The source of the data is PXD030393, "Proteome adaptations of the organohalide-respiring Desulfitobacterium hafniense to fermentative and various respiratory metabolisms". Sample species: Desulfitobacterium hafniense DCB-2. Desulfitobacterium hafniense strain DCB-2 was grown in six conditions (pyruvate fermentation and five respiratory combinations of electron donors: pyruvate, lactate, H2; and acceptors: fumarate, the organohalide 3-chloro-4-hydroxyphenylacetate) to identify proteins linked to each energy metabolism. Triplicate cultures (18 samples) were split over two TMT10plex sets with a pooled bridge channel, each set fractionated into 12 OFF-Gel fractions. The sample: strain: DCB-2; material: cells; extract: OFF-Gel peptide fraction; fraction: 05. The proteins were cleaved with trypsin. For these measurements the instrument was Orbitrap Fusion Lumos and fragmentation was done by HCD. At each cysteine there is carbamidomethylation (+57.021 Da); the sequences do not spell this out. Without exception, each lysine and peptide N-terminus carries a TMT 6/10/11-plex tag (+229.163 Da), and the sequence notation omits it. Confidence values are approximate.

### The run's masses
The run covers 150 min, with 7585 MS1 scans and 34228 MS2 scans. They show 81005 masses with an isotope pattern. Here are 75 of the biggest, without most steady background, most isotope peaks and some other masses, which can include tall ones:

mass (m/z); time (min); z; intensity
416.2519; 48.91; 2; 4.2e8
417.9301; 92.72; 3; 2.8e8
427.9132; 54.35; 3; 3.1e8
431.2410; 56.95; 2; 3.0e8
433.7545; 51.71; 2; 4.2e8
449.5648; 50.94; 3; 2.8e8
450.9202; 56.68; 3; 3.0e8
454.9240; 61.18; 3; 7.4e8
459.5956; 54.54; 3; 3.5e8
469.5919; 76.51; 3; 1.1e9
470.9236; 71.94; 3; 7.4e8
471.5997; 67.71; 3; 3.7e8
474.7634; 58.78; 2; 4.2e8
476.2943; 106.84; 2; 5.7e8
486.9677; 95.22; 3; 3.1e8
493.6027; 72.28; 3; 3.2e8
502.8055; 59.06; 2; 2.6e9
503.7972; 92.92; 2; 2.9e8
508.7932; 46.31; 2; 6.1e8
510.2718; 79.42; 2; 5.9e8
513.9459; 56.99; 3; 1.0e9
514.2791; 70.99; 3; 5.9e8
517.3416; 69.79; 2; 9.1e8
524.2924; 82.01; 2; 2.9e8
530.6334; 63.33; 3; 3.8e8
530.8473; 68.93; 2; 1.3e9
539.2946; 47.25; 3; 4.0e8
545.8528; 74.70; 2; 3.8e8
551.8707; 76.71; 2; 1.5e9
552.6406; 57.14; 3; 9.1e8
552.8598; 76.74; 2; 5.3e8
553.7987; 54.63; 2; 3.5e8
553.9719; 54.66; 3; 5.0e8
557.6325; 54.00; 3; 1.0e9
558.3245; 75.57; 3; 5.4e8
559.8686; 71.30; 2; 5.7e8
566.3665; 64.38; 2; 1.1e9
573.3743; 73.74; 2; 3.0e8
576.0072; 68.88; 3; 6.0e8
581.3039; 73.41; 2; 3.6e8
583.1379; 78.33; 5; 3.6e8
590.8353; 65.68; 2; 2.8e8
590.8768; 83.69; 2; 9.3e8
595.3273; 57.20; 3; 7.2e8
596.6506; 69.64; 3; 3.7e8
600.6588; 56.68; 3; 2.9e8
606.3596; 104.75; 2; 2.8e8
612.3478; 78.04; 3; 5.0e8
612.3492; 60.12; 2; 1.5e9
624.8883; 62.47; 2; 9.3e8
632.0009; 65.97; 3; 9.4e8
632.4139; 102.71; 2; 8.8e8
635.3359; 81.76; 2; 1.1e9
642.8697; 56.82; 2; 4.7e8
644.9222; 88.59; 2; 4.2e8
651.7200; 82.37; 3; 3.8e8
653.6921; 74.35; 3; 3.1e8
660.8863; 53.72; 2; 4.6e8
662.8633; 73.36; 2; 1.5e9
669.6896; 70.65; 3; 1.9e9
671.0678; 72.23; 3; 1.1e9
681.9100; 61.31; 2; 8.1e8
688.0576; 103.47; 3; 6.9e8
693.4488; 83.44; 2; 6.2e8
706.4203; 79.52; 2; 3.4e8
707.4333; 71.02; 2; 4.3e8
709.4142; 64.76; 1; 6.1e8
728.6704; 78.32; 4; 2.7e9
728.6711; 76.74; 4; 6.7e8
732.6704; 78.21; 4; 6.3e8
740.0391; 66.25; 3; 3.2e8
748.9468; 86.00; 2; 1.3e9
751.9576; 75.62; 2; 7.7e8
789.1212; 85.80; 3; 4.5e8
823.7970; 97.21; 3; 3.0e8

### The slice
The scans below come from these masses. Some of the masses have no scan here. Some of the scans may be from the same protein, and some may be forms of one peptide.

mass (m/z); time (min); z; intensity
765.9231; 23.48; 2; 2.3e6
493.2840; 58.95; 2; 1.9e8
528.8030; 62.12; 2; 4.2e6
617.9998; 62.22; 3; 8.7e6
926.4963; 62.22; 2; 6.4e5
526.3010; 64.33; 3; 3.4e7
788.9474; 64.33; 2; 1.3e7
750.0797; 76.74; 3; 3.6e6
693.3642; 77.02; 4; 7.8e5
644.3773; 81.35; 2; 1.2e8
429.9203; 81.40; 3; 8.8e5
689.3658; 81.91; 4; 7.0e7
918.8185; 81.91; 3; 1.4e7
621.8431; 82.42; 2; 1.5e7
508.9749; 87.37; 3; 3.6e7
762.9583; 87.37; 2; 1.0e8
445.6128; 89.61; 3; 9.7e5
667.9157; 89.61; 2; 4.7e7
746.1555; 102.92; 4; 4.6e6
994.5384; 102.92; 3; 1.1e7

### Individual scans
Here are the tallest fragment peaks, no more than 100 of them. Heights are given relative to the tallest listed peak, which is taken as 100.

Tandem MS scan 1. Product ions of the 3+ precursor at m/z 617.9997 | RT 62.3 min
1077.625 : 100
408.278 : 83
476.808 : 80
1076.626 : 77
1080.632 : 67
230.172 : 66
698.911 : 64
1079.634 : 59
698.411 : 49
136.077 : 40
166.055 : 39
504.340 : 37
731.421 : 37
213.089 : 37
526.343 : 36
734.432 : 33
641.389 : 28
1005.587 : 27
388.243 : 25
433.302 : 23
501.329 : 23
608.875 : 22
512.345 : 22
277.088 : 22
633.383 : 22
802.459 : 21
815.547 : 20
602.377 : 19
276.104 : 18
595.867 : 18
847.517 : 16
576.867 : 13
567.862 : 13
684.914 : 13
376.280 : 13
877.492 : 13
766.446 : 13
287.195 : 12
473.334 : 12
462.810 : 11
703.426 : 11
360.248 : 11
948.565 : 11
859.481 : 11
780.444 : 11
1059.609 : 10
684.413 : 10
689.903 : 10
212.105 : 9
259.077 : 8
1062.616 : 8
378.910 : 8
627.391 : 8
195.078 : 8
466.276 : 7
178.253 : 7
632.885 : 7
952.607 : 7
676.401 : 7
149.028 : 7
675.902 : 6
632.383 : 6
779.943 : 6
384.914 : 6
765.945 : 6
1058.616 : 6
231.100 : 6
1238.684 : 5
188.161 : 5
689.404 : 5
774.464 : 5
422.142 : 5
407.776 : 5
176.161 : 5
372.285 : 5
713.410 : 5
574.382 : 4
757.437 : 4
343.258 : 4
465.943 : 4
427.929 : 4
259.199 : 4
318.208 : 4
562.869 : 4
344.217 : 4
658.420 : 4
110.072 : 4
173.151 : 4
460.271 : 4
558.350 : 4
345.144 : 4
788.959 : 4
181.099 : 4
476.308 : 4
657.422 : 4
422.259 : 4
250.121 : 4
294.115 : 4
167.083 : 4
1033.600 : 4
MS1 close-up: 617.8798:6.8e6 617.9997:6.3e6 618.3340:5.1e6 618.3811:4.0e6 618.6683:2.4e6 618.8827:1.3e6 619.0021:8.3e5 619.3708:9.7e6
Peptide: IKDHVTENYQM[Oxidation], 0.99
Ions assigned: 110.072 (imm. H), 136.077 (imm. Y), 166.055 (y1), 230.172 (cleaved tag), 276.104 (y2-18), 277.088 (y2-17), 294.115 (y2), 343.258 (b1), 345.144 (internal TEN), 408.278 (b3^2), 476.808 (b4^2), 526.343 (b5^2), 567.862 (b6-18^2), 576.867 (b6^2), 632.383 (b7-18^2), 632.885 (b7-18^2 isotope), 641.389 (b7^2), 689.404 (b8-18^2), 689.903 (b8-17^2), 698.411 (b8^2), 698.911 (b8^2 isotope), 779.943 (b9^2), 780.444 (b9^2 isotope), 815.547 (b3), 952.607 (b4)

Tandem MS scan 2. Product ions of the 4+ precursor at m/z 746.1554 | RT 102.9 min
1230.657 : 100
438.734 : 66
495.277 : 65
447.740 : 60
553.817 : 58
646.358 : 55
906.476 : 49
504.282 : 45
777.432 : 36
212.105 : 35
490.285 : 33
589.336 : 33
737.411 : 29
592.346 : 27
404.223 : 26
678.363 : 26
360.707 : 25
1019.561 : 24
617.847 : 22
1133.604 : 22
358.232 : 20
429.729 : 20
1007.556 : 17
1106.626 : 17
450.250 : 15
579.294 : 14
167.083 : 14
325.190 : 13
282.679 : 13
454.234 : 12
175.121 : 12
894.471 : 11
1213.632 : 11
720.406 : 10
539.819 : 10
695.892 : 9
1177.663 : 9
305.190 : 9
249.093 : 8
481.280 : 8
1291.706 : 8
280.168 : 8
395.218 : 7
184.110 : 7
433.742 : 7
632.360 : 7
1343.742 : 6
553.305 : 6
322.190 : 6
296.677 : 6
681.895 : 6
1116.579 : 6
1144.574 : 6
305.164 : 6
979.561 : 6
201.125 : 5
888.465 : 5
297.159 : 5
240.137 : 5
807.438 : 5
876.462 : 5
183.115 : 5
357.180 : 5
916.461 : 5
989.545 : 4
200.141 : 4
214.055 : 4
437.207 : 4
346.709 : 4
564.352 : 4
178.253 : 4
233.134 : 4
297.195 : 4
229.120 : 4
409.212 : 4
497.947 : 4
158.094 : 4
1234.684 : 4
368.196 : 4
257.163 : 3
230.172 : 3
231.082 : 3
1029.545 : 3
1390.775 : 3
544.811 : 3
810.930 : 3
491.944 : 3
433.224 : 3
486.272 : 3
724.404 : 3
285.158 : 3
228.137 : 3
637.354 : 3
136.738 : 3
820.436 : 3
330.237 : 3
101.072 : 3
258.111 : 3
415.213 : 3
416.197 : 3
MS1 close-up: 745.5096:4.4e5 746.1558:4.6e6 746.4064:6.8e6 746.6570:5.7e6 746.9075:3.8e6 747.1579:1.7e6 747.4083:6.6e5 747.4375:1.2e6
Peptide: QPHQSSIVAGGVTM[Oxidation]LPNIEVVEQFR, 0.99
Ions assigned: 101.072 (imm. Q), 158.094 (y1-17), 175.121 (y1), 183.115 (internal SI-18), 184.110 (internal PN-28), 200.141 (internal NI-28), 201.125 (internal SI), 212.105 (internal PN), 228.137 (internal NI), 229.120 (internal EV), 230.172 (cleaved tag), 231.082 (internal TM[Oxidation]-18), 249.093 (internal TM[Oxidation]), 258.111 (internal EQ), 285.158 (internal VAGG), 296.677 (b3^2), 305.164 (y2-17), 322.190 (y2), 325.190 (internal LPN), 330.237 (a1), 357.180 (internal NIE), 358.232 (b1), 360.707 (b4^2), 395.218 (b5-18^2), 404.223 (b5^2), 433.224 (y3-17), 438.734 (b6-18^2), 447.740 (b6^2), 450.250 (y3), 454.234 (internal PNIE), 495.277 (b7-18^2), 504.282 (b7^2), 544.811 (b8-18^2), 553.305 (internal PNIEV), 553.817 (b8^2), 564.352 (a3), 579.294 (y4), 589.336 (b9^2), 592.346 (b3), 617.847 (b10^2), 637.354 (b11-18^2), 646.358 (b11^2), 678.363 (y5), 695.892 (b12^2), 720.406 (b4), 737.411 (b13-18^2), 777.432 (y6), 807.438 (b5), 810.930 (b14-18^2), 888.465 (y7-18), 894.471 (b6), 906.476 (y7), 979.561 (a7), 989.545 (b7-18), 1007.556 (b7), 1019.561 (y8), 1106.626 (b8), 1116.579 (y9-17), 1133.604 (y9), 1177.663 (b9), 1213.632 (y10-17), 1230.657 (y10), 1234.684 (b10), 1291.706 (b11), 1343.742 (y11), 1390.775 (b12)

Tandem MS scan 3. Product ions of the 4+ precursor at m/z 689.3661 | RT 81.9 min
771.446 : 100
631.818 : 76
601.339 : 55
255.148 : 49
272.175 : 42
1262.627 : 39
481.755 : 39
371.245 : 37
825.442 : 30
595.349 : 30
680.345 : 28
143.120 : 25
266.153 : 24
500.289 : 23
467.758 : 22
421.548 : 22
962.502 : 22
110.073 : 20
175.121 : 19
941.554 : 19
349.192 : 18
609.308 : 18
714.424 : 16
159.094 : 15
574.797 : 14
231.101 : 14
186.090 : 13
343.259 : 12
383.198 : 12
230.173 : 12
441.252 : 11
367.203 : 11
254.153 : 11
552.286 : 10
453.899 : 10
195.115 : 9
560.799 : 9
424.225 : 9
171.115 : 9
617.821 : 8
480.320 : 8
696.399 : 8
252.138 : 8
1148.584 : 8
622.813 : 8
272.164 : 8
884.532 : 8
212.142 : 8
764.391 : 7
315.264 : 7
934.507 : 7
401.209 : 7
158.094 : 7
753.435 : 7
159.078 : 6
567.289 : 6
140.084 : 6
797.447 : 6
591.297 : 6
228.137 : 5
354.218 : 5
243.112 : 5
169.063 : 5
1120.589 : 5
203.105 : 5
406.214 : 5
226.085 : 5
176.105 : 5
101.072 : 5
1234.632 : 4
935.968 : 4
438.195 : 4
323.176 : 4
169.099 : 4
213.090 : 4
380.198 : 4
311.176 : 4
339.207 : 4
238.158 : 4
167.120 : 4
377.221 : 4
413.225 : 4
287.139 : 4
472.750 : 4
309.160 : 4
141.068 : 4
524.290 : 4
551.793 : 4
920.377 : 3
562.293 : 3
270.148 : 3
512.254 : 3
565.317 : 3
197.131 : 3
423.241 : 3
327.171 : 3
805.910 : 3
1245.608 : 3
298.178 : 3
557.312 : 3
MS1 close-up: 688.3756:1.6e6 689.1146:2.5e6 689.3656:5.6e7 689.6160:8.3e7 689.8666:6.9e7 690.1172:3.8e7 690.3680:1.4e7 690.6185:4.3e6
Peptide: IHDTEHWNPPATGQGIGLTEVPR, 0.99
Ions assigned: 101.072 (imm. Q), 110.073 (imm. H), 141.068 (internal TG-18), 143.120 (internal GI-28), 158.094 (y1-17), 159.078 (internal TG), 159.094 (imm. W), 167.120 (internal PP-28), 169.099 (internal PA), 171.115 (internal GI), 175.121 (y1), 186.090 (internal GQ), 195.115 (internal PP), 197.131 (internal VP), 203.105 (internal TE-28), 213.090 (internal TE-18), 228.137 (internal GIG), 230.173 (cleaved tag), 231.101 (internal TE), 243.112 (internal GQG), 252.138 (internal PAT-18), 254.153 (internal GLT-18), 255.148 (y2-17), 266.153 (internal PPA), 270.148 (internal PAT), 272.164 (internal GLT), 272.175 (y2), 287.139 (internal TGQ), 298.178 (b3^2), 309.160 (internal NPP), 315.264 (a1), 327.171 (internal PATG), 343.259 (b1), 354.218 (y3-17), 367.203 (internal PPAT), 371.245 (y3), 377.221 (y7-18^2), 380.198 (internal NPPA), 401.209 (internal GLTE), 413.225 (b5^2), 421.548 (b8^3), 424.225 (internal PPATG), 438.195 (internal HWN), 453.899 (b9^3), 472.750 (b6-18^2), 480.320 (b2), 481.755 (b6^2), 500.289 (y4), 512.254 (internal PATGQG), 552.286 (internal PPATGQ), 574.797 (b7^2), 595.349 (b3), 601.339 (y5), 622.813 (b8-18^2), 631.818 (b8^2), 680.345 (b9^2), 696.399 (b4), 714.424 (y6), 753.435 (y7-18), 764.391 (b11^2), 771.446 (y7), 797.447 (a5), 805.910 (b12-18^2), 825.442 (b5), 884.532 (y8), 934.507 (a6), 935.968 (b15^2), 941.554 (y9), 962.502 (b6), 1120.589 (a7), 1148.584 (b7), 1234.632 (a8), 1245.608 (b8-17), 1262.627 (b8)

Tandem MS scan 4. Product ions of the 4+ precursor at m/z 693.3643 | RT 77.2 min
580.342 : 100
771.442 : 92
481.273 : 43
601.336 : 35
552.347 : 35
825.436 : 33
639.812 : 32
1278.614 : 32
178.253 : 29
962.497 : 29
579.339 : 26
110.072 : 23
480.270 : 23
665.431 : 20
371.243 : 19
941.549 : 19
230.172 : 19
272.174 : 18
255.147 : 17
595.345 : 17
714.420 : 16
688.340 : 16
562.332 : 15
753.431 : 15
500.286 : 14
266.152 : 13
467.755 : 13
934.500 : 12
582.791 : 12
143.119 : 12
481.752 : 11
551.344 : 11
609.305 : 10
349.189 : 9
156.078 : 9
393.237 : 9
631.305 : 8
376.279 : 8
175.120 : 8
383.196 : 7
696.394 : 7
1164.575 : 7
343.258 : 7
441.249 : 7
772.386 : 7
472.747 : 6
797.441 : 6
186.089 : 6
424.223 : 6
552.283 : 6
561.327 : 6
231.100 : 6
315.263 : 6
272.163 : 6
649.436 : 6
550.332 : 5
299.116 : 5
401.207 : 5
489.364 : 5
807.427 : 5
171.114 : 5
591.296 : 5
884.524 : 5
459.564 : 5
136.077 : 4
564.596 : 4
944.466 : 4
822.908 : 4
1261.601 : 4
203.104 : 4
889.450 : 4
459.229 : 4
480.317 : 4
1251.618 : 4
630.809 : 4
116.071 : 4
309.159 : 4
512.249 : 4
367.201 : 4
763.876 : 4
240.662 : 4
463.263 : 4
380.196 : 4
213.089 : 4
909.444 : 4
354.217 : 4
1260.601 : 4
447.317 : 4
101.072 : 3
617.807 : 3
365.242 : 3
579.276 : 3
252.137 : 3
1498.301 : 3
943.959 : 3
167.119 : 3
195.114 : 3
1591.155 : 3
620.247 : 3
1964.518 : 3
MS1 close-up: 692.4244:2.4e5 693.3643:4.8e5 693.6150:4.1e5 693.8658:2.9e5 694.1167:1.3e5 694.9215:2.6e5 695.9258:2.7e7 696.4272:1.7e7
Compared with scan 3, the neutral mass is about 15.99 Da heavier. Recurring here: that scan's y2, y3, y4, y5, y6, y7, y8 and y9. Shifted by that mass, divided by the ion's charge: scan 3's b7 to 1164.575, b7^2 to 582.791, b8 to 1278.614, b8^2 to 639.812, b9^2 to 688.340.
Peptide: IHDTEHW[Oxidation]NPPATGQGIGLTEVPR, 0.90
Ions assigned: 101.072 (imm. Q), 110.072 (imm. H), 143.119 (internal GI-28), 167.119 (internal PP-28), 171.114 (internal GI), 175.120 (y1), 186.089 (internal GQ), 195.114 (internal PP), 203.104 (internal TE-28), 213.089 (internal TE-18), 230.172 (cleaved tag), 231.100 (internal TE), 240.662 (b2^2), 255.147 (y2-17), 266.152 (internal PPA), 272.163 (internal GLT), 272.174 (y2), 309.159 (internal NPP), 315.263 (a1), 343.258 (b1), 354.217 (y3-17), 367.201 (internal PPAT), 371.243 (y3), 380.196 (internal NPPA), 401.207 (internal GLTE), 424.223 (internal PPATG), 459.229 (b9^3), 459.564 (b9^3 isotope), 472.747 (b6-18^2), 480.317 (b2), 481.752 (b6^2), 500.286 (y4), 512.249 (internal PATGQG), 552.283 (internal PPATGQ), 582.791 (b7^2), 595.345 (b3), 601.336 (y5), 630.809 (b8-18^2), 631.305 (b8-17^2), 639.812 (b8^2), 688.340 (b9^2), 696.394 (b4), 714.420 (y6), 753.431 (y7-18), 763.876 (b11-17^2), 771.442 (y7), 772.386 (b11^2), 797.441 (a5), 807.427 (b5-18), 822.908 (b12^2), 825.436 (b5), 884.524 (y8), 934.500 (a6), 941.549 (y9), 943.959 (b15^2), 944.466 (b15^2 isotope), 962.497 (b6), 1164.575 (b7), 1260.601 (b8-18), 1261.601 (b8-17), 1278.614 (b8)

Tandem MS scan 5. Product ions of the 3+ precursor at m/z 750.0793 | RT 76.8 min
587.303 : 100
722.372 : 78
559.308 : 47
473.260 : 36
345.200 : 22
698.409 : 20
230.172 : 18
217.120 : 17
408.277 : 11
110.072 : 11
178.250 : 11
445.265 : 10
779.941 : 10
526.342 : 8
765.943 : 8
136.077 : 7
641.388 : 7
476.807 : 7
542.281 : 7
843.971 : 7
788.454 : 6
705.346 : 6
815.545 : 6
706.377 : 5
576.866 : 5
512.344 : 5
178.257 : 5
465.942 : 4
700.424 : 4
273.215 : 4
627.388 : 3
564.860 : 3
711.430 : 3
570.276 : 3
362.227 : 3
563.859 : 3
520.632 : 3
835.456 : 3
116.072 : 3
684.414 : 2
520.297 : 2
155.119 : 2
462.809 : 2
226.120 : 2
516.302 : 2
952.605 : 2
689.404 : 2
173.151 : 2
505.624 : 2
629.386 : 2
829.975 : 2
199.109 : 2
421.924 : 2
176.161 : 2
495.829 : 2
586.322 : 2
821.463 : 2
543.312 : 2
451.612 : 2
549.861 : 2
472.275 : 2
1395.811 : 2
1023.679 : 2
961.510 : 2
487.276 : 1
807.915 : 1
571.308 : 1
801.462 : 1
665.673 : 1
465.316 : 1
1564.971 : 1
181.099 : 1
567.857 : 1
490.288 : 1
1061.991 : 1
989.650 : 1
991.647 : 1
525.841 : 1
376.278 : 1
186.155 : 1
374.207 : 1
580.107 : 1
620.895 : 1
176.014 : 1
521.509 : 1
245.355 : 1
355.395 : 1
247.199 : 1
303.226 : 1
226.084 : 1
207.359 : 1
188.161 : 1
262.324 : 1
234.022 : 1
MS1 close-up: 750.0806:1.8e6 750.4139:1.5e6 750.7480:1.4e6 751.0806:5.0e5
Compared with scan 1, this peptide measures about 396.24 Da heavier. The peaks in common include that scan's b3^2, b4, b4^2, b5^2, b6^2, b7^2, b8^2 and b9^2.
Peptide: IKDHVTENYQM[Oxidation]VVPT, 0.99
Ions assigned: 110.072 (imm. H), 136.077 (imm. Y), 199.109 (y2-18), 217.120 (y2), 230.172 (cleaved tag), 408.277 (b3^2), 476.807 (b4^2), 526.342 (b5^2), 567.857 (b6-18^2), 576.866 (b6^2), 641.388 (b7^2), 689.404 (b8-18^2), 698.409 (b8^2), 779.941 (b9^2), 815.545 (b3), 835.456 (b10-17^2), 843.971 (b10^2), 952.605 (b4), 1395.811 (b8)

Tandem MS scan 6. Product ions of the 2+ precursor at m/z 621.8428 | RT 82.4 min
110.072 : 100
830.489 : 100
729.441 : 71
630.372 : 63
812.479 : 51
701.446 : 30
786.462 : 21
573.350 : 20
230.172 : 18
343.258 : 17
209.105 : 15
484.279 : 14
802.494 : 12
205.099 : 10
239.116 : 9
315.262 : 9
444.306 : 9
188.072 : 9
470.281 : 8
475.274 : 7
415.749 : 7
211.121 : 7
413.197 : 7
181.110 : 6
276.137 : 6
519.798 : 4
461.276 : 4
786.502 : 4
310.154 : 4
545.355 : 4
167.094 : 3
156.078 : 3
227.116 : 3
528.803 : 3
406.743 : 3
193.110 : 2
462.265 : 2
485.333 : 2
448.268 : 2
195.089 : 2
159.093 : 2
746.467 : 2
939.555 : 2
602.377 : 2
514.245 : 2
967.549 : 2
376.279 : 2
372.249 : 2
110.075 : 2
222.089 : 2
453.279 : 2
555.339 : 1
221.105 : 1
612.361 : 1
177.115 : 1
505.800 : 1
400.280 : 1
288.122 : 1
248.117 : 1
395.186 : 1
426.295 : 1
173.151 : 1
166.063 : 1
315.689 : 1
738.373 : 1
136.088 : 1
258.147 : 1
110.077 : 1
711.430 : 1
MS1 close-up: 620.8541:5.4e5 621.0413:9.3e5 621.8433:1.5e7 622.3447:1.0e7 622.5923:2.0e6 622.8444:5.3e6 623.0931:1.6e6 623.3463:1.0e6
Peptide: ITEGVTHAW, 0.99
Ions assigned: 110.072 (imm. H), 159.093 (imm. W), 181.110 (internal HA-28), 205.099 (y1), 209.105 (internal HA), 211.121 (internal TH-28), 221.105 (internal TH-18), 230.172 (cleaved tag), 239.116 (internal TH), 258.147 (internal GVT), 276.137 (y2), 288.122 (internal TEG), 310.154 (internal THA), 315.262 (a1), 343.258 (b1), 395.186 (y3-18), 413.197 (y3), 426.295 (b2-18), 444.306 (b2), 475.274 (b7-18^2), 484.279 (b7^2), 514.245 (y4), 519.798 (b8^2), 545.355 (a3), 555.339 (b3-18), 573.350 (b3), 602.377 (a4), 612.361 (b4-18), 630.372 (b4), 701.446 (a5), 711.430 (b5-18), 729.441 (b5), 802.494 (a6), 812.479 (b6-18), 830.489 (b6), 939.555 (a7), 967.549 (b7)

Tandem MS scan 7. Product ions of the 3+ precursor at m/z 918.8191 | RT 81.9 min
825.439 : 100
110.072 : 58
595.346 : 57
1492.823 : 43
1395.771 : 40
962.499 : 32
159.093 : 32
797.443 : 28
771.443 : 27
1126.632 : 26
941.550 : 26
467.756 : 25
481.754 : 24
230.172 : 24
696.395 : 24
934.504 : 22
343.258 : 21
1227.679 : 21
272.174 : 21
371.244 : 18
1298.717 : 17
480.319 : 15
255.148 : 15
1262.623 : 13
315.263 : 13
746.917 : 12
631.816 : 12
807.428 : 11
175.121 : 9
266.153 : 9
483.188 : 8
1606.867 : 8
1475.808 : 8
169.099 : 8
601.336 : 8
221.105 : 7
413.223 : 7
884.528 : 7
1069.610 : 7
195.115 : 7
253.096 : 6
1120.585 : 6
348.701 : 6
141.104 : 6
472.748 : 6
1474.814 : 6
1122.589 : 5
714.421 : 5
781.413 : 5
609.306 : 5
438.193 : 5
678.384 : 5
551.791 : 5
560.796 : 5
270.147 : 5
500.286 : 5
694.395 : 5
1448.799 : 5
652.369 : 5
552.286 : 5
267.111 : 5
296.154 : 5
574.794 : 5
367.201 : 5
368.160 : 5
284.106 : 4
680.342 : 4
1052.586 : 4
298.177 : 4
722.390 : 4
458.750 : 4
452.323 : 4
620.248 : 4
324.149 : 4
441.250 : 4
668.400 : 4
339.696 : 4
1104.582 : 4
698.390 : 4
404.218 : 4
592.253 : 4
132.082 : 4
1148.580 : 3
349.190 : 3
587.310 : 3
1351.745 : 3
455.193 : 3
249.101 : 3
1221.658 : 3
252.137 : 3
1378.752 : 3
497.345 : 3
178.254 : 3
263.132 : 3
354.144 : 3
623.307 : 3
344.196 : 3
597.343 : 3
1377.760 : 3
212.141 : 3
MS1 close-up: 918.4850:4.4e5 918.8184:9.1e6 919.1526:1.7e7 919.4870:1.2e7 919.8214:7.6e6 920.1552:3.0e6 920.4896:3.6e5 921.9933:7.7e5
The same neutral mass as scan 3, in a different charge state and at about the same time. The peaks in common include scan 3's y2, y3, y4, y5, y6, y7, y8 and y9.
Peptide: IHDTEHWNPPATGQGIGLTEVPR, 0.99
Ions assigned: 110.072 (imm. H), 141.104 (internal PA-28), 159.093 (imm. W), 169.099 (internal PA), 175.121 (y1), 195.115 (internal PP), 230.172 (cleaved tag), 249.101 (internal EH-18), 252.137 (internal PAT-18), 253.096 (internal HD), 255.148 (y2-17), 266.153 (internal PPA), 267.111 (internal EH), 270.147 (internal PAT), 272.174 (y2), 296.154 (internal HW-28), 298.177 (b3^2), 315.263 (a1), 324.149 (internal HW), 339.696 (b4-18^2), 343.258 (b1), 348.701 (b4^2), 354.144 (internal HDT), 367.201 (internal PPAT), 368.160 (internal TEH), 371.244 (y3), 404.218 (b5-18^2), 413.223 (b5^2), 438.193 (internal HWN), 452.323 (a2), 472.748 (b6-18^2), 480.319 (b2), 481.754 (b6^2), 483.188 (internal HDTE), 500.286 (y4), 552.286 (internal PPATGQ), 574.794 (b7^2), 595.346 (b3), 601.336 (y5), 623.307 (b8-17^2), 631.816 (b8^2), 668.400 (a4), 678.384 (b4-18), 680.342 (b9^2), 696.395 (b4), 698.390 (y14^2), 714.421 (y6), 746.917 (y15^2), 771.443 (y7), 797.443 (a5), 807.428 (b5-18), 825.439 (b5), 884.528 (y8), 934.504 (a6), 941.550 (y9), 962.499 (b6), 1052.586 (y10-17), 1069.610 (y10), 1120.585 (a7), 1126.632 (y11), 1148.580 (b7), 1227.679 (y12), 1262.623 (b8), 1298.717 (y13), 1377.760 (y14-18), 1378.752 (y14-17), 1395.771 (y14), 1474.814 (y15-18), 1475.808 (y15-17), 1492.823 (y15), 1606.867 (y16)

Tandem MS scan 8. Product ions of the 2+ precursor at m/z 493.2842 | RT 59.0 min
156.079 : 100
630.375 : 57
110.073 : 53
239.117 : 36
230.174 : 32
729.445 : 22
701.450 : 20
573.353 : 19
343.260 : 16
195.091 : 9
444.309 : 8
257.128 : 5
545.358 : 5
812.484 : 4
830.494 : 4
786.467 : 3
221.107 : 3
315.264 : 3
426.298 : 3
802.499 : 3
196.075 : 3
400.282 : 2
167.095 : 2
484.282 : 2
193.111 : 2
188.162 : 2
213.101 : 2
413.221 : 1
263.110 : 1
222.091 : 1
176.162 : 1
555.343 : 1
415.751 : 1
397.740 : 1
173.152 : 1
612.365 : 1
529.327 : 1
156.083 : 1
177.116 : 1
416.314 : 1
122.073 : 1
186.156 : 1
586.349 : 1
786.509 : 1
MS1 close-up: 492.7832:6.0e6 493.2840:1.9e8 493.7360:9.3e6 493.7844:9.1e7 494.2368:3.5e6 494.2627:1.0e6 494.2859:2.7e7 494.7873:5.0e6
Relative to scan 6, this peptide measures about 257.12 Da lighter. Shared peaks include scan 6's b1, b2, b3, b4, b5 and b6. Moved by the same mass: scan 6's y3 to 156.079 (y1 here), y4 to 257.128 (y2 here).
Peptide: ITEGVTH, 0.99
Ions assigned: 110.073 (imm. H), 156.079 (y1), 230.174 (cleaved tag), 239.117 (y2-18), 257.128 (y2), 315.264 (a1), 343.260 (b1), 413.221 (y4), 416.314 (a2), 426.298 (b2-18), 444.309 (b2), 484.282 (p-18^2), 545.358 (a3), 555.343 (b3-18), 573.353 (b3), 612.365 (b4-18), 630.375 (b4), 701.450 (a5), 729.445 (b5), 802.499 (a6), 812.484 (b6-18), 830.494 (b6)

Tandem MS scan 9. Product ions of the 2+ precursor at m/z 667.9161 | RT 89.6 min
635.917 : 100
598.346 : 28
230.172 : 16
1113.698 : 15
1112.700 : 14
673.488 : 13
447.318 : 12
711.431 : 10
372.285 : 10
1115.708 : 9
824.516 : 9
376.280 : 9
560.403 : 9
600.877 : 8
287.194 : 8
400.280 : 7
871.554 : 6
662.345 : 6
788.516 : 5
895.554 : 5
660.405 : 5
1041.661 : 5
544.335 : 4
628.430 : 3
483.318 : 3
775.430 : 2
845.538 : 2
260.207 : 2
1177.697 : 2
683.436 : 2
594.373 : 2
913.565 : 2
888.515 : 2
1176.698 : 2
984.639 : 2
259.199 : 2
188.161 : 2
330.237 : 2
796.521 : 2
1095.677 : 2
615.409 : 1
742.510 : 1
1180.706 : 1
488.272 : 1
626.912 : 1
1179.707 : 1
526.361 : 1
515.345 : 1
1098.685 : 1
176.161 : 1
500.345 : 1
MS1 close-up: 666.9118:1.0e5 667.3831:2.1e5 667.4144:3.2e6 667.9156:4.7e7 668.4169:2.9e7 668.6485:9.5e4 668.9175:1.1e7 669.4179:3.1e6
Peptide: GLM[Oxidation]DIIAK, 0.99
Ions assigned: 230.172 (cleaved tag), 259.199 (a1), 287.194 (b1), 372.285 (a2), 376.280 (y1), 400.280 (b2), 447.318 (y2), 483.318 (b3-64), 560.403 (y3), 598.346 (b4-64), 635.917 (p-64^2), 662.345 (b4), 673.488 (y4), 711.431 (b5-64), 775.430 (b5), 788.516 (y5), 824.516 (b6-64), 871.554 (y6-64), 888.515 (b6), 895.554 (b7-64), 984.639 (y7-64)

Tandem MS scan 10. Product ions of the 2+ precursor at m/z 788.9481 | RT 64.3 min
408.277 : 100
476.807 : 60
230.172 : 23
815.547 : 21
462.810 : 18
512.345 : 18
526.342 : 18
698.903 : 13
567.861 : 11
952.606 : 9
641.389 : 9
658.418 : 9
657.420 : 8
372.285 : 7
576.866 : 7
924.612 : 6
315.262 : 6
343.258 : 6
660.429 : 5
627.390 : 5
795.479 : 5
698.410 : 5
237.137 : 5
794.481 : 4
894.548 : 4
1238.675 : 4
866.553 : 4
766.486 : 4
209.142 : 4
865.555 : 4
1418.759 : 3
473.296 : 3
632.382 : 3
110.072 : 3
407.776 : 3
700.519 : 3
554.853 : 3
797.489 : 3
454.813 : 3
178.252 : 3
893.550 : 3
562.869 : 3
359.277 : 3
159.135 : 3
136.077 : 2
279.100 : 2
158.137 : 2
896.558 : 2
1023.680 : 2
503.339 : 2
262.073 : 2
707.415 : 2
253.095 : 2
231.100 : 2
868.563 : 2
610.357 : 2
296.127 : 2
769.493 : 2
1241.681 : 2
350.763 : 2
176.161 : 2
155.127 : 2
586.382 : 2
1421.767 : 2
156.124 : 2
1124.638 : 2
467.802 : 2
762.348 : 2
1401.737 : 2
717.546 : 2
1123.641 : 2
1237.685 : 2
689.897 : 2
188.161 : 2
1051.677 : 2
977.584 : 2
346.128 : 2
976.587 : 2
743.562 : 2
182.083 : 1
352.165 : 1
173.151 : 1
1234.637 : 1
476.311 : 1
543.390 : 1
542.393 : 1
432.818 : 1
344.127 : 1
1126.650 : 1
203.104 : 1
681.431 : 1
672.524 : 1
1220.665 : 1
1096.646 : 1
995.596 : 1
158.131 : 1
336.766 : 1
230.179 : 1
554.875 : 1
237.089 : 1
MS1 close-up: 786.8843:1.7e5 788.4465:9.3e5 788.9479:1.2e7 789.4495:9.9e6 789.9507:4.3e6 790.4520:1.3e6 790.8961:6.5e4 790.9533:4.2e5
Relative to scan 1, the neutral mass is about 275.10 Da lighter. Recurring here: scan 1's b1, b3, b4, b4^2, b5^2, b6^2, b7^2 and b8^2.
Peptide: IKDHVTENY, 0.99
Ions assigned: 110.072 (imm. H), 136.077 (imm. Y), 182.083 (y1), 230.172 (cleaved tag), 279.100 (y2-17), 296.127 (y2), 315.262 (a1), 343.258 (b1), 352.165 (internal DHV), 467.802 (b4-18^2), 476.807 (b4^2), 526.342 (b5^2), 567.861 (b6-18^2), 576.866 (b6^2), 610.357 (internal KDH), 632.382 (b7-18^2), 641.389 (b7^2), 672.524 (a2), 689.897 (b8-17^2), 698.410 (b8^2), 700.519 (b2), 762.348 (y6), 815.547 (b3), 924.612 (a4), 952.606 (b4), 1023.680 (a5), 1051.677 (b5), 1234.637 (y8)

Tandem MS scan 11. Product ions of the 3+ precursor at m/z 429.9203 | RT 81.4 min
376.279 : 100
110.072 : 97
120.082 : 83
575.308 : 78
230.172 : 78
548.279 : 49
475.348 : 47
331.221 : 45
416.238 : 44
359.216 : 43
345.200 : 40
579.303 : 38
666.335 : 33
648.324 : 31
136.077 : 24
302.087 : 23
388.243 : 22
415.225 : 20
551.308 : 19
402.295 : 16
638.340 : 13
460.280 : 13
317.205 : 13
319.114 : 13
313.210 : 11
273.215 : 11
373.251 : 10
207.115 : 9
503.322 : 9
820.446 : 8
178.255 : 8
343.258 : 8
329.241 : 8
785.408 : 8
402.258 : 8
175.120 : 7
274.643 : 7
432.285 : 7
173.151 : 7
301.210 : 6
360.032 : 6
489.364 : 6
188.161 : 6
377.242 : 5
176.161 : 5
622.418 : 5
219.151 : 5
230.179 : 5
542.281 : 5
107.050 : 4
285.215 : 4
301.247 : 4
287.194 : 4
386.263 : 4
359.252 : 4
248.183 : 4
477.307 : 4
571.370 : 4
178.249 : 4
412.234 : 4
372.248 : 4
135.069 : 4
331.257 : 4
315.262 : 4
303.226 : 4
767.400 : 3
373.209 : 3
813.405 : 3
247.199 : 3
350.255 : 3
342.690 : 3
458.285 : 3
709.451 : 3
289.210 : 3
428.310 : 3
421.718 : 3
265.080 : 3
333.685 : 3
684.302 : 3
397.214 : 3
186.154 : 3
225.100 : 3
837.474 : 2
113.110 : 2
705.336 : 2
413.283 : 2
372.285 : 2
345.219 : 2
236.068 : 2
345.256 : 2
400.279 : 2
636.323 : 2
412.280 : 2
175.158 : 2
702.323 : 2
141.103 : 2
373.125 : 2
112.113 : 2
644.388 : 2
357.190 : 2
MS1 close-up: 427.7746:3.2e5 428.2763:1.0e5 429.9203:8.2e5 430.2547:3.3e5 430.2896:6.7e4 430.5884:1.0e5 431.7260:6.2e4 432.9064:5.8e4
Peptide: DAYSFVK, 0.99
Ions assigned: 120.082 (imm. F), 136.077 (imm. Y), 230.172 (cleaved tag), 317.205 (a1), 345.200 (b1), 359.252 (y1-17), 376.279 (y1), 388.243 (a2), 416.238 (b2), 475.348 (y2), 551.308 (a3), 579.303 (b3), 622.418 (y3), 638.340 (a4), 648.324 (b4-18), 666.335 (b4), 709.451 (y4), 785.408 (a5), 813.405 (b5)

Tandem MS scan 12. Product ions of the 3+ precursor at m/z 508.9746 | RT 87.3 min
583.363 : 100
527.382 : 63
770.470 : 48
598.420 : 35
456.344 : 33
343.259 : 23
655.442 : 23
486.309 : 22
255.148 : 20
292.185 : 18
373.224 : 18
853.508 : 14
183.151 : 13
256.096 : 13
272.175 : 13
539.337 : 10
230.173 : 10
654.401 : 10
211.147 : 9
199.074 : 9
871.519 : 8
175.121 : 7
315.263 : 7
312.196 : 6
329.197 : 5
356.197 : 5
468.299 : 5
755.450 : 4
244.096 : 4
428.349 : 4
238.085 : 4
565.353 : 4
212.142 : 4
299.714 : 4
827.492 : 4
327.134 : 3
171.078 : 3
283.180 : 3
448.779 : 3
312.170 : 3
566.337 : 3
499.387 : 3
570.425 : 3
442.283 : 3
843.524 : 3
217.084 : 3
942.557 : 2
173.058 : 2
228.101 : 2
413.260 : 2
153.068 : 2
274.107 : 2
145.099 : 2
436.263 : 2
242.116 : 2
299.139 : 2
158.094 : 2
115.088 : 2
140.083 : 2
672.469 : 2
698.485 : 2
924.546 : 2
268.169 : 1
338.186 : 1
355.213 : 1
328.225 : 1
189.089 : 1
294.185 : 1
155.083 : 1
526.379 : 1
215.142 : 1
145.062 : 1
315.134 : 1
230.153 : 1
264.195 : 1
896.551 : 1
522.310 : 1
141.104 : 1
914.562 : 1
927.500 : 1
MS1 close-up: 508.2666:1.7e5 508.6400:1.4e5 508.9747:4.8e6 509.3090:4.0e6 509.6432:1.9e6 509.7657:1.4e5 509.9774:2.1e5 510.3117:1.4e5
Peptide: LIAAGDTAPLTPR, 0.99
Ions assigned: 145.062 (internal GD-28), 158.094 (y1-17), 173.058 (internal GD), 175.121 (y1), 183.151 (internal PL-28), 189.089 (internal DT-28), 199.074 (internal DT-18), 211.147 (internal PL), 215.142 (internal LT), 217.084 (internal DT), 230.173 (cleaved tag), 244.096 (internal AGD), 255.148 (y2-17), 256.096 (internal GDT-18), 272.175 (y2), 274.107 (internal GDT), 283.180 (y5-18^2), 292.185 (y5^2), 294.185 (internal PLT-18), 312.196 (internal PLT), 315.134 (internal AAGD), 315.263 (a1), 343.259 (b1), 355.213 (y3-18), 356.197 (y3-17), 373.224 (y3), 428.349 (a2), 456.344 (b2), 468.299 (y4-18), 486.309 (y4), 499.387 (a3), 527.382 (b3), 565.353 (y5-18), 566.337 (y5-17), 570.425 (a4), 583.363 (y5), 598.420 (b4), 654.401 (y6), 655.442 (b5), 755.450 (y7), 770.470 (b6), 843.524 (a7), 853.508 (b7-18), 871.519 (b7), 914.562 (a8), 924.546 (b8-18), 927.500 (y9), 942.557 (b8)

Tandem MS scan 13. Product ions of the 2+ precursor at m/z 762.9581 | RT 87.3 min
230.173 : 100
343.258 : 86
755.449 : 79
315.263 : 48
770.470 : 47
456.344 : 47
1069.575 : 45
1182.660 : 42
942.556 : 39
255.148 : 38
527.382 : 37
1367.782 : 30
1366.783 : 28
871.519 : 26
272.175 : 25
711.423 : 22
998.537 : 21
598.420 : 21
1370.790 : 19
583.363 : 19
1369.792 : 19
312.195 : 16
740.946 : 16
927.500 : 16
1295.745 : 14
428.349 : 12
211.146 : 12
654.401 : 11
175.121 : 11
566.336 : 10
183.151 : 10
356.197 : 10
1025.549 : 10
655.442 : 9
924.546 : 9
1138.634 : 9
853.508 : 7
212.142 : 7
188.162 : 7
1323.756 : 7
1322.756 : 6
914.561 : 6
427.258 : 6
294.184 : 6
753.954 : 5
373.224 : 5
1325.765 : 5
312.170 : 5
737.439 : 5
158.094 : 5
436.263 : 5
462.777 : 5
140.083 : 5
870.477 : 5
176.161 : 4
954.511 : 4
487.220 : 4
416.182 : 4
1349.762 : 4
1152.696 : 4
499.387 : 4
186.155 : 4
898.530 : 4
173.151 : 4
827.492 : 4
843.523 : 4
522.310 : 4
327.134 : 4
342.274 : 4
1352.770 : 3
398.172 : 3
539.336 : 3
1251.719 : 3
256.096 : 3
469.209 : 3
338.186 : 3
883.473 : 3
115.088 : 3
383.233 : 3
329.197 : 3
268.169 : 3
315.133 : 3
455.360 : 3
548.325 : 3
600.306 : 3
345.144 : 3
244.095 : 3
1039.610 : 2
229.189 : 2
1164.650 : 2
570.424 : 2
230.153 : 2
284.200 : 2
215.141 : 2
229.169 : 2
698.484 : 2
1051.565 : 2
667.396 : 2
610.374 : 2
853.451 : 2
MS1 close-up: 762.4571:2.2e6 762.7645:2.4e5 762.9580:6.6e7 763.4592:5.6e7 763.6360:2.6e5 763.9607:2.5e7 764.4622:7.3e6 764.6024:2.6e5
The same neutral mass as scan 12, in a different charge state and at about the same time. The peaks in common include scan 12's b8, y1, y2, y3, y5, y6, y7 and y9.
Peptide: LIAAGDTAPLTPR, 0.99
Ions assigned: 158.094 (y1-17), 175.121 (y1), 183.151 (internal PL-28), 211.146 (internal PL), 215.141 (internal LT), 230.173 (cleaved tag), 244.095 (internal AGD), 255.148 (y2-17), 272.175 (y2), 294.184 (internal PLT-18), 312.195 (internal PLT), 315.133 (internal AAGD), 315.263 (a1), 343.258 (b1), 345.144 (internal AGDT), 356.197 (y3-17), 373.224 (y3), 383.233 (internal TAPL), 428.349 (a2), 456.344 (b2), 499.387 (a3), 527.382 (b3), 566.336 (y5-17), 570.424 (a4), 583.363 (y5), 598.420 (b4), 654.401 (y6), 655.442 (b5), 737.439 (y7-18), 753.954 (p-18^2), 755.449 (y7), 770.470 (b6), 843.523 (a7), 853.451 (y8-17), 853.508 (b7-18), 870.477 (y8), 871.519 (b7), 914.561 (a8), 924.546 (b8-18), 927.500 (y9), 942.556 (b8), 998.537 (y10), 1039.610 (b9), 1051.565 (y11-18), 1069.575 (y11), 1152.696 (b10), 1164.650 (y12-18), 1182.660 (y12)

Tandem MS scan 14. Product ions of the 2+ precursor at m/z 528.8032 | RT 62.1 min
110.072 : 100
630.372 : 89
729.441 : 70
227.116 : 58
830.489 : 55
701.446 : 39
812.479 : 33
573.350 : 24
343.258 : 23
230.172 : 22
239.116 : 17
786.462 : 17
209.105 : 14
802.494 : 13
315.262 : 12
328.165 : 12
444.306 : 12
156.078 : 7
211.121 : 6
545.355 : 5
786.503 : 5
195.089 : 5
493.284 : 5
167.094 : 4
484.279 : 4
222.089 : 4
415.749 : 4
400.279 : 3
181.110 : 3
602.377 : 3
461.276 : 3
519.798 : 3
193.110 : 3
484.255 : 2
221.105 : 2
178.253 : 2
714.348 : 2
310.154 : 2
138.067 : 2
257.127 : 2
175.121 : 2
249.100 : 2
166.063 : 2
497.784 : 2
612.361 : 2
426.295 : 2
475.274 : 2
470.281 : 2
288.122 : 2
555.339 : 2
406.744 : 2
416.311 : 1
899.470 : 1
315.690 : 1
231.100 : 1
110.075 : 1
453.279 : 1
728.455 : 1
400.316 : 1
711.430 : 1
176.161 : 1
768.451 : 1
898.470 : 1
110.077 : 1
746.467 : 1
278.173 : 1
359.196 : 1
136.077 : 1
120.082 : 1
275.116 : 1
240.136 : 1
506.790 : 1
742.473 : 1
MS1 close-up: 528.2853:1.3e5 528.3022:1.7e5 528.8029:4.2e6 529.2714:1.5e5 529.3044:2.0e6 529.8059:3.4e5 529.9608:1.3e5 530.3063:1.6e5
Compared with scan 8, this peptide measures about 71.04 Da heavier. The peaks in common include scan 8's b1, b2, b3, b4, b5 and b6. Moved by the same mass: scan 8's y1 to 227.116 (y2 here), y2 to 328.165 (y3 here), y4 to 484.255 (y5 here).
Peptide: ITEGVTHA, 0.99
Ions assigned: 110.072 (imm. H), 209.105 (y2-18), 211.121 (internal TH-28), 221.105 (internal TH-18), 227.116 (y2), 230.172 (cleaved tag), 231.100 (internal TE), 239.116 (internal TH), 288.122 (internal TEG), 310.154 (y3-18), 315.262 (a1), 328.165 (y3), 343.258 (b1), 416.311 (a2), 426.295 (b2-18), 444.306 (b2), 475.274 (b7-18^2), 484.255 (y5), 484.279 (b7^2), 519.798 (p-18^2), 545.355 (a3), 555.339 (b3-18), 573.350 (b3), 602.377 (a4), 612.361 (b4-18), 630.372 (b4), 701.446 (a5), 711.430 (b5-18), 714.348 (y7), 729.441 (b5), 802.494 (a6), 812.479 (b6-18), 830.489 (b6)

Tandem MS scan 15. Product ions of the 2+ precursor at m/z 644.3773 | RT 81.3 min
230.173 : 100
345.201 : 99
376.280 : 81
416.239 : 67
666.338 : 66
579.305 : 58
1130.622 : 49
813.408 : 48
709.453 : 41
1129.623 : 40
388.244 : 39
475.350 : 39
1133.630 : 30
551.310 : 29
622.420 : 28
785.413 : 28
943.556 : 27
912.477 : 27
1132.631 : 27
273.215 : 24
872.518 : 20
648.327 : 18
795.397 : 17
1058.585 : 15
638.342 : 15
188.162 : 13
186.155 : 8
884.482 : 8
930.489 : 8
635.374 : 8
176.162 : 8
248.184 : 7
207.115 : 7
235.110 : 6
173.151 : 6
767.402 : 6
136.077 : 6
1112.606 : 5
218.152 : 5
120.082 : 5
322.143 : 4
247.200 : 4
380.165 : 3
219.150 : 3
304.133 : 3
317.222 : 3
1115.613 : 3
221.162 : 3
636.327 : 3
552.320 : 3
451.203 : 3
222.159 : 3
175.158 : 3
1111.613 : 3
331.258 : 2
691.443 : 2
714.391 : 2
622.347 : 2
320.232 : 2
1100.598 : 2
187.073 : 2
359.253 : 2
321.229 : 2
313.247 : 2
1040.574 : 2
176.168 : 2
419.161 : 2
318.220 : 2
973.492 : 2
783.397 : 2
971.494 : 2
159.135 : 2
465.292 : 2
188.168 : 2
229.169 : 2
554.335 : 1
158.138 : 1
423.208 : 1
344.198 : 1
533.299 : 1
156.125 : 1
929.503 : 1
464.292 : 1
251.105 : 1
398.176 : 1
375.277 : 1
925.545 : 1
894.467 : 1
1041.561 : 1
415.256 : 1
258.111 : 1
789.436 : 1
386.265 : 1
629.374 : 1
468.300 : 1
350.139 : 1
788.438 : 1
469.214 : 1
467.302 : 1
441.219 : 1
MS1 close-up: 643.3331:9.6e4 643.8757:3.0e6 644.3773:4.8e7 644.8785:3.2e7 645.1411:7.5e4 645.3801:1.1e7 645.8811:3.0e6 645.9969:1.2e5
Same neutral mass as scan 11, at another charge and at about the same time. Shared peaks include that scan's b2, b3, b4, b5, y1, y2, y3 and y4.
Peptide: DAYSFVK, 0.99
Ions assigned: 120.082 (imm. F), 136.077 (imm. Y), 207.115 (internal AY-28), 230.173 (cleaved tag), 235.110 (internal AY), 251.105 (internal YS), 304.133 (internal AYS-18), 322.143 (internal AYS), 345.201 (b1), 359.253 (y1-17), 376.280 (y1), 380.165 (internal YSF-18), 388.244 (a2), 398.176 (internal YSF), 416.239 (b2), 469.214 (internal AYSF), 475.350 (y2), 551.310 (a3), 579.305 (b3), 622.420 (y3), 635.374 (p-18^2), 638.342 (a4), 648.327 (b4-18), 666.338 (b4), 691.443 (y4-18), 709.453 (y4), 785.413 (a5), 795.397 (b5-18), 813.408 (b5), 872.518 (y5), 884.482 (a6), 894.467 (b6-18), 912.477 (b6), 925.545 (y6-18), 943.556 (y6)

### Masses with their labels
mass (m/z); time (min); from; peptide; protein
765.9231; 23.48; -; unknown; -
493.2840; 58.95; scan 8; ITEGVTH; Hydrogen:quinone oxidoreductase (B8FWF6)
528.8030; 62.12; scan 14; ITEGVTHA; Hydrogen:quinone oxidoreductase (B8FWF6)
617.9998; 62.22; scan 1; IKDHVTENYQM[Oxidation]; Hydrogen:quinone oxidoreductase (B8FWF6)
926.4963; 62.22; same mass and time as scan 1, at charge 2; IKDHVTENYQM[Oxidation]; Hydrogen:quinone oxidoreductase (B8FWF6)
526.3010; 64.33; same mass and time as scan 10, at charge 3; IKDHVTENY; Hydrogen:quinone oxidoreductase (B8FWF6)
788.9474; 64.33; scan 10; IKDHVTENY; Hydrogen:quinone oxidoreductase (B8FWF6)
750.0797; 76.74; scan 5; IKDHVTENYQM[Oxidation]VVPT; Hydrogen:quinone oxidoreductase (B8FWF6)
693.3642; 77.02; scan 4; IHDTEHW[Oxidation]NPPATGQGIGLTEVPR; Hydrogen:quinone oxidoreductase (B8FWF6)
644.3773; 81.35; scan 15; DAYSFVK; Hydrogen:quinone oxidoreductase (B8FWF6)
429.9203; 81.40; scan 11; DAYSFVK; Hydrogen:quinone oxidoreductase (B8FWF6)
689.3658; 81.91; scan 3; IHDTEHWNPPATGQGIGLTEVPR; Hydrogen:quinone oxidoreductase (B8FWF6)
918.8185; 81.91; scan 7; IHDTEHWNPPATGQGIGLTEVPR; Hydrogen:quinone oxidoreductase (B8FWF6)
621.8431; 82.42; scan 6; ITEGVTHAW; Hydrogen:quinone oxidoreductase (B8FWF6)
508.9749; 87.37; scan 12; LIAAGDTAPLTPR; Hydrogen:quinone oxidoreductase (B8FWF6)
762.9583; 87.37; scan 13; LIAAGDTAPLTPR; Hydrogen:quinone oxidoreductase (B8FWF6)
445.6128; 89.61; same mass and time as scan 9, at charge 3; GLM[Oxidation]DIIAK; Hydrogen:quinone oxidoreductase (B8FWF6)
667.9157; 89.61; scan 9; GLM[Oxidation]DIIAK; Hydrogen:quinone oxidoreductase (B8FWF6)
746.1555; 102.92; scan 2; QPHQSSIVAGGVTM[Oxidation]LPNIEVVEQFR; Hydrogen:quinone oxidoreductase (B8FWF6)
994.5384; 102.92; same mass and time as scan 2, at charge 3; QPHQSSIVAGGVTM[Oxidation]LPNIEVVEQFR; Hydrogen:quinone oxidoreductase (B8FWF6)

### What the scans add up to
- Scans 1, 2, 3, 4, 5, 6, 7, 8, 9, 10, 11, 12, 13, 14 and 15: 11 peptides of Hydrogen:quinone oxidoreductase (Dhaf_2742, B8FWF6). These scans cover residues 141-153, 195-219, 298-306, 329-335, 359-366, 408-430 and 439-453 of its 518 residues.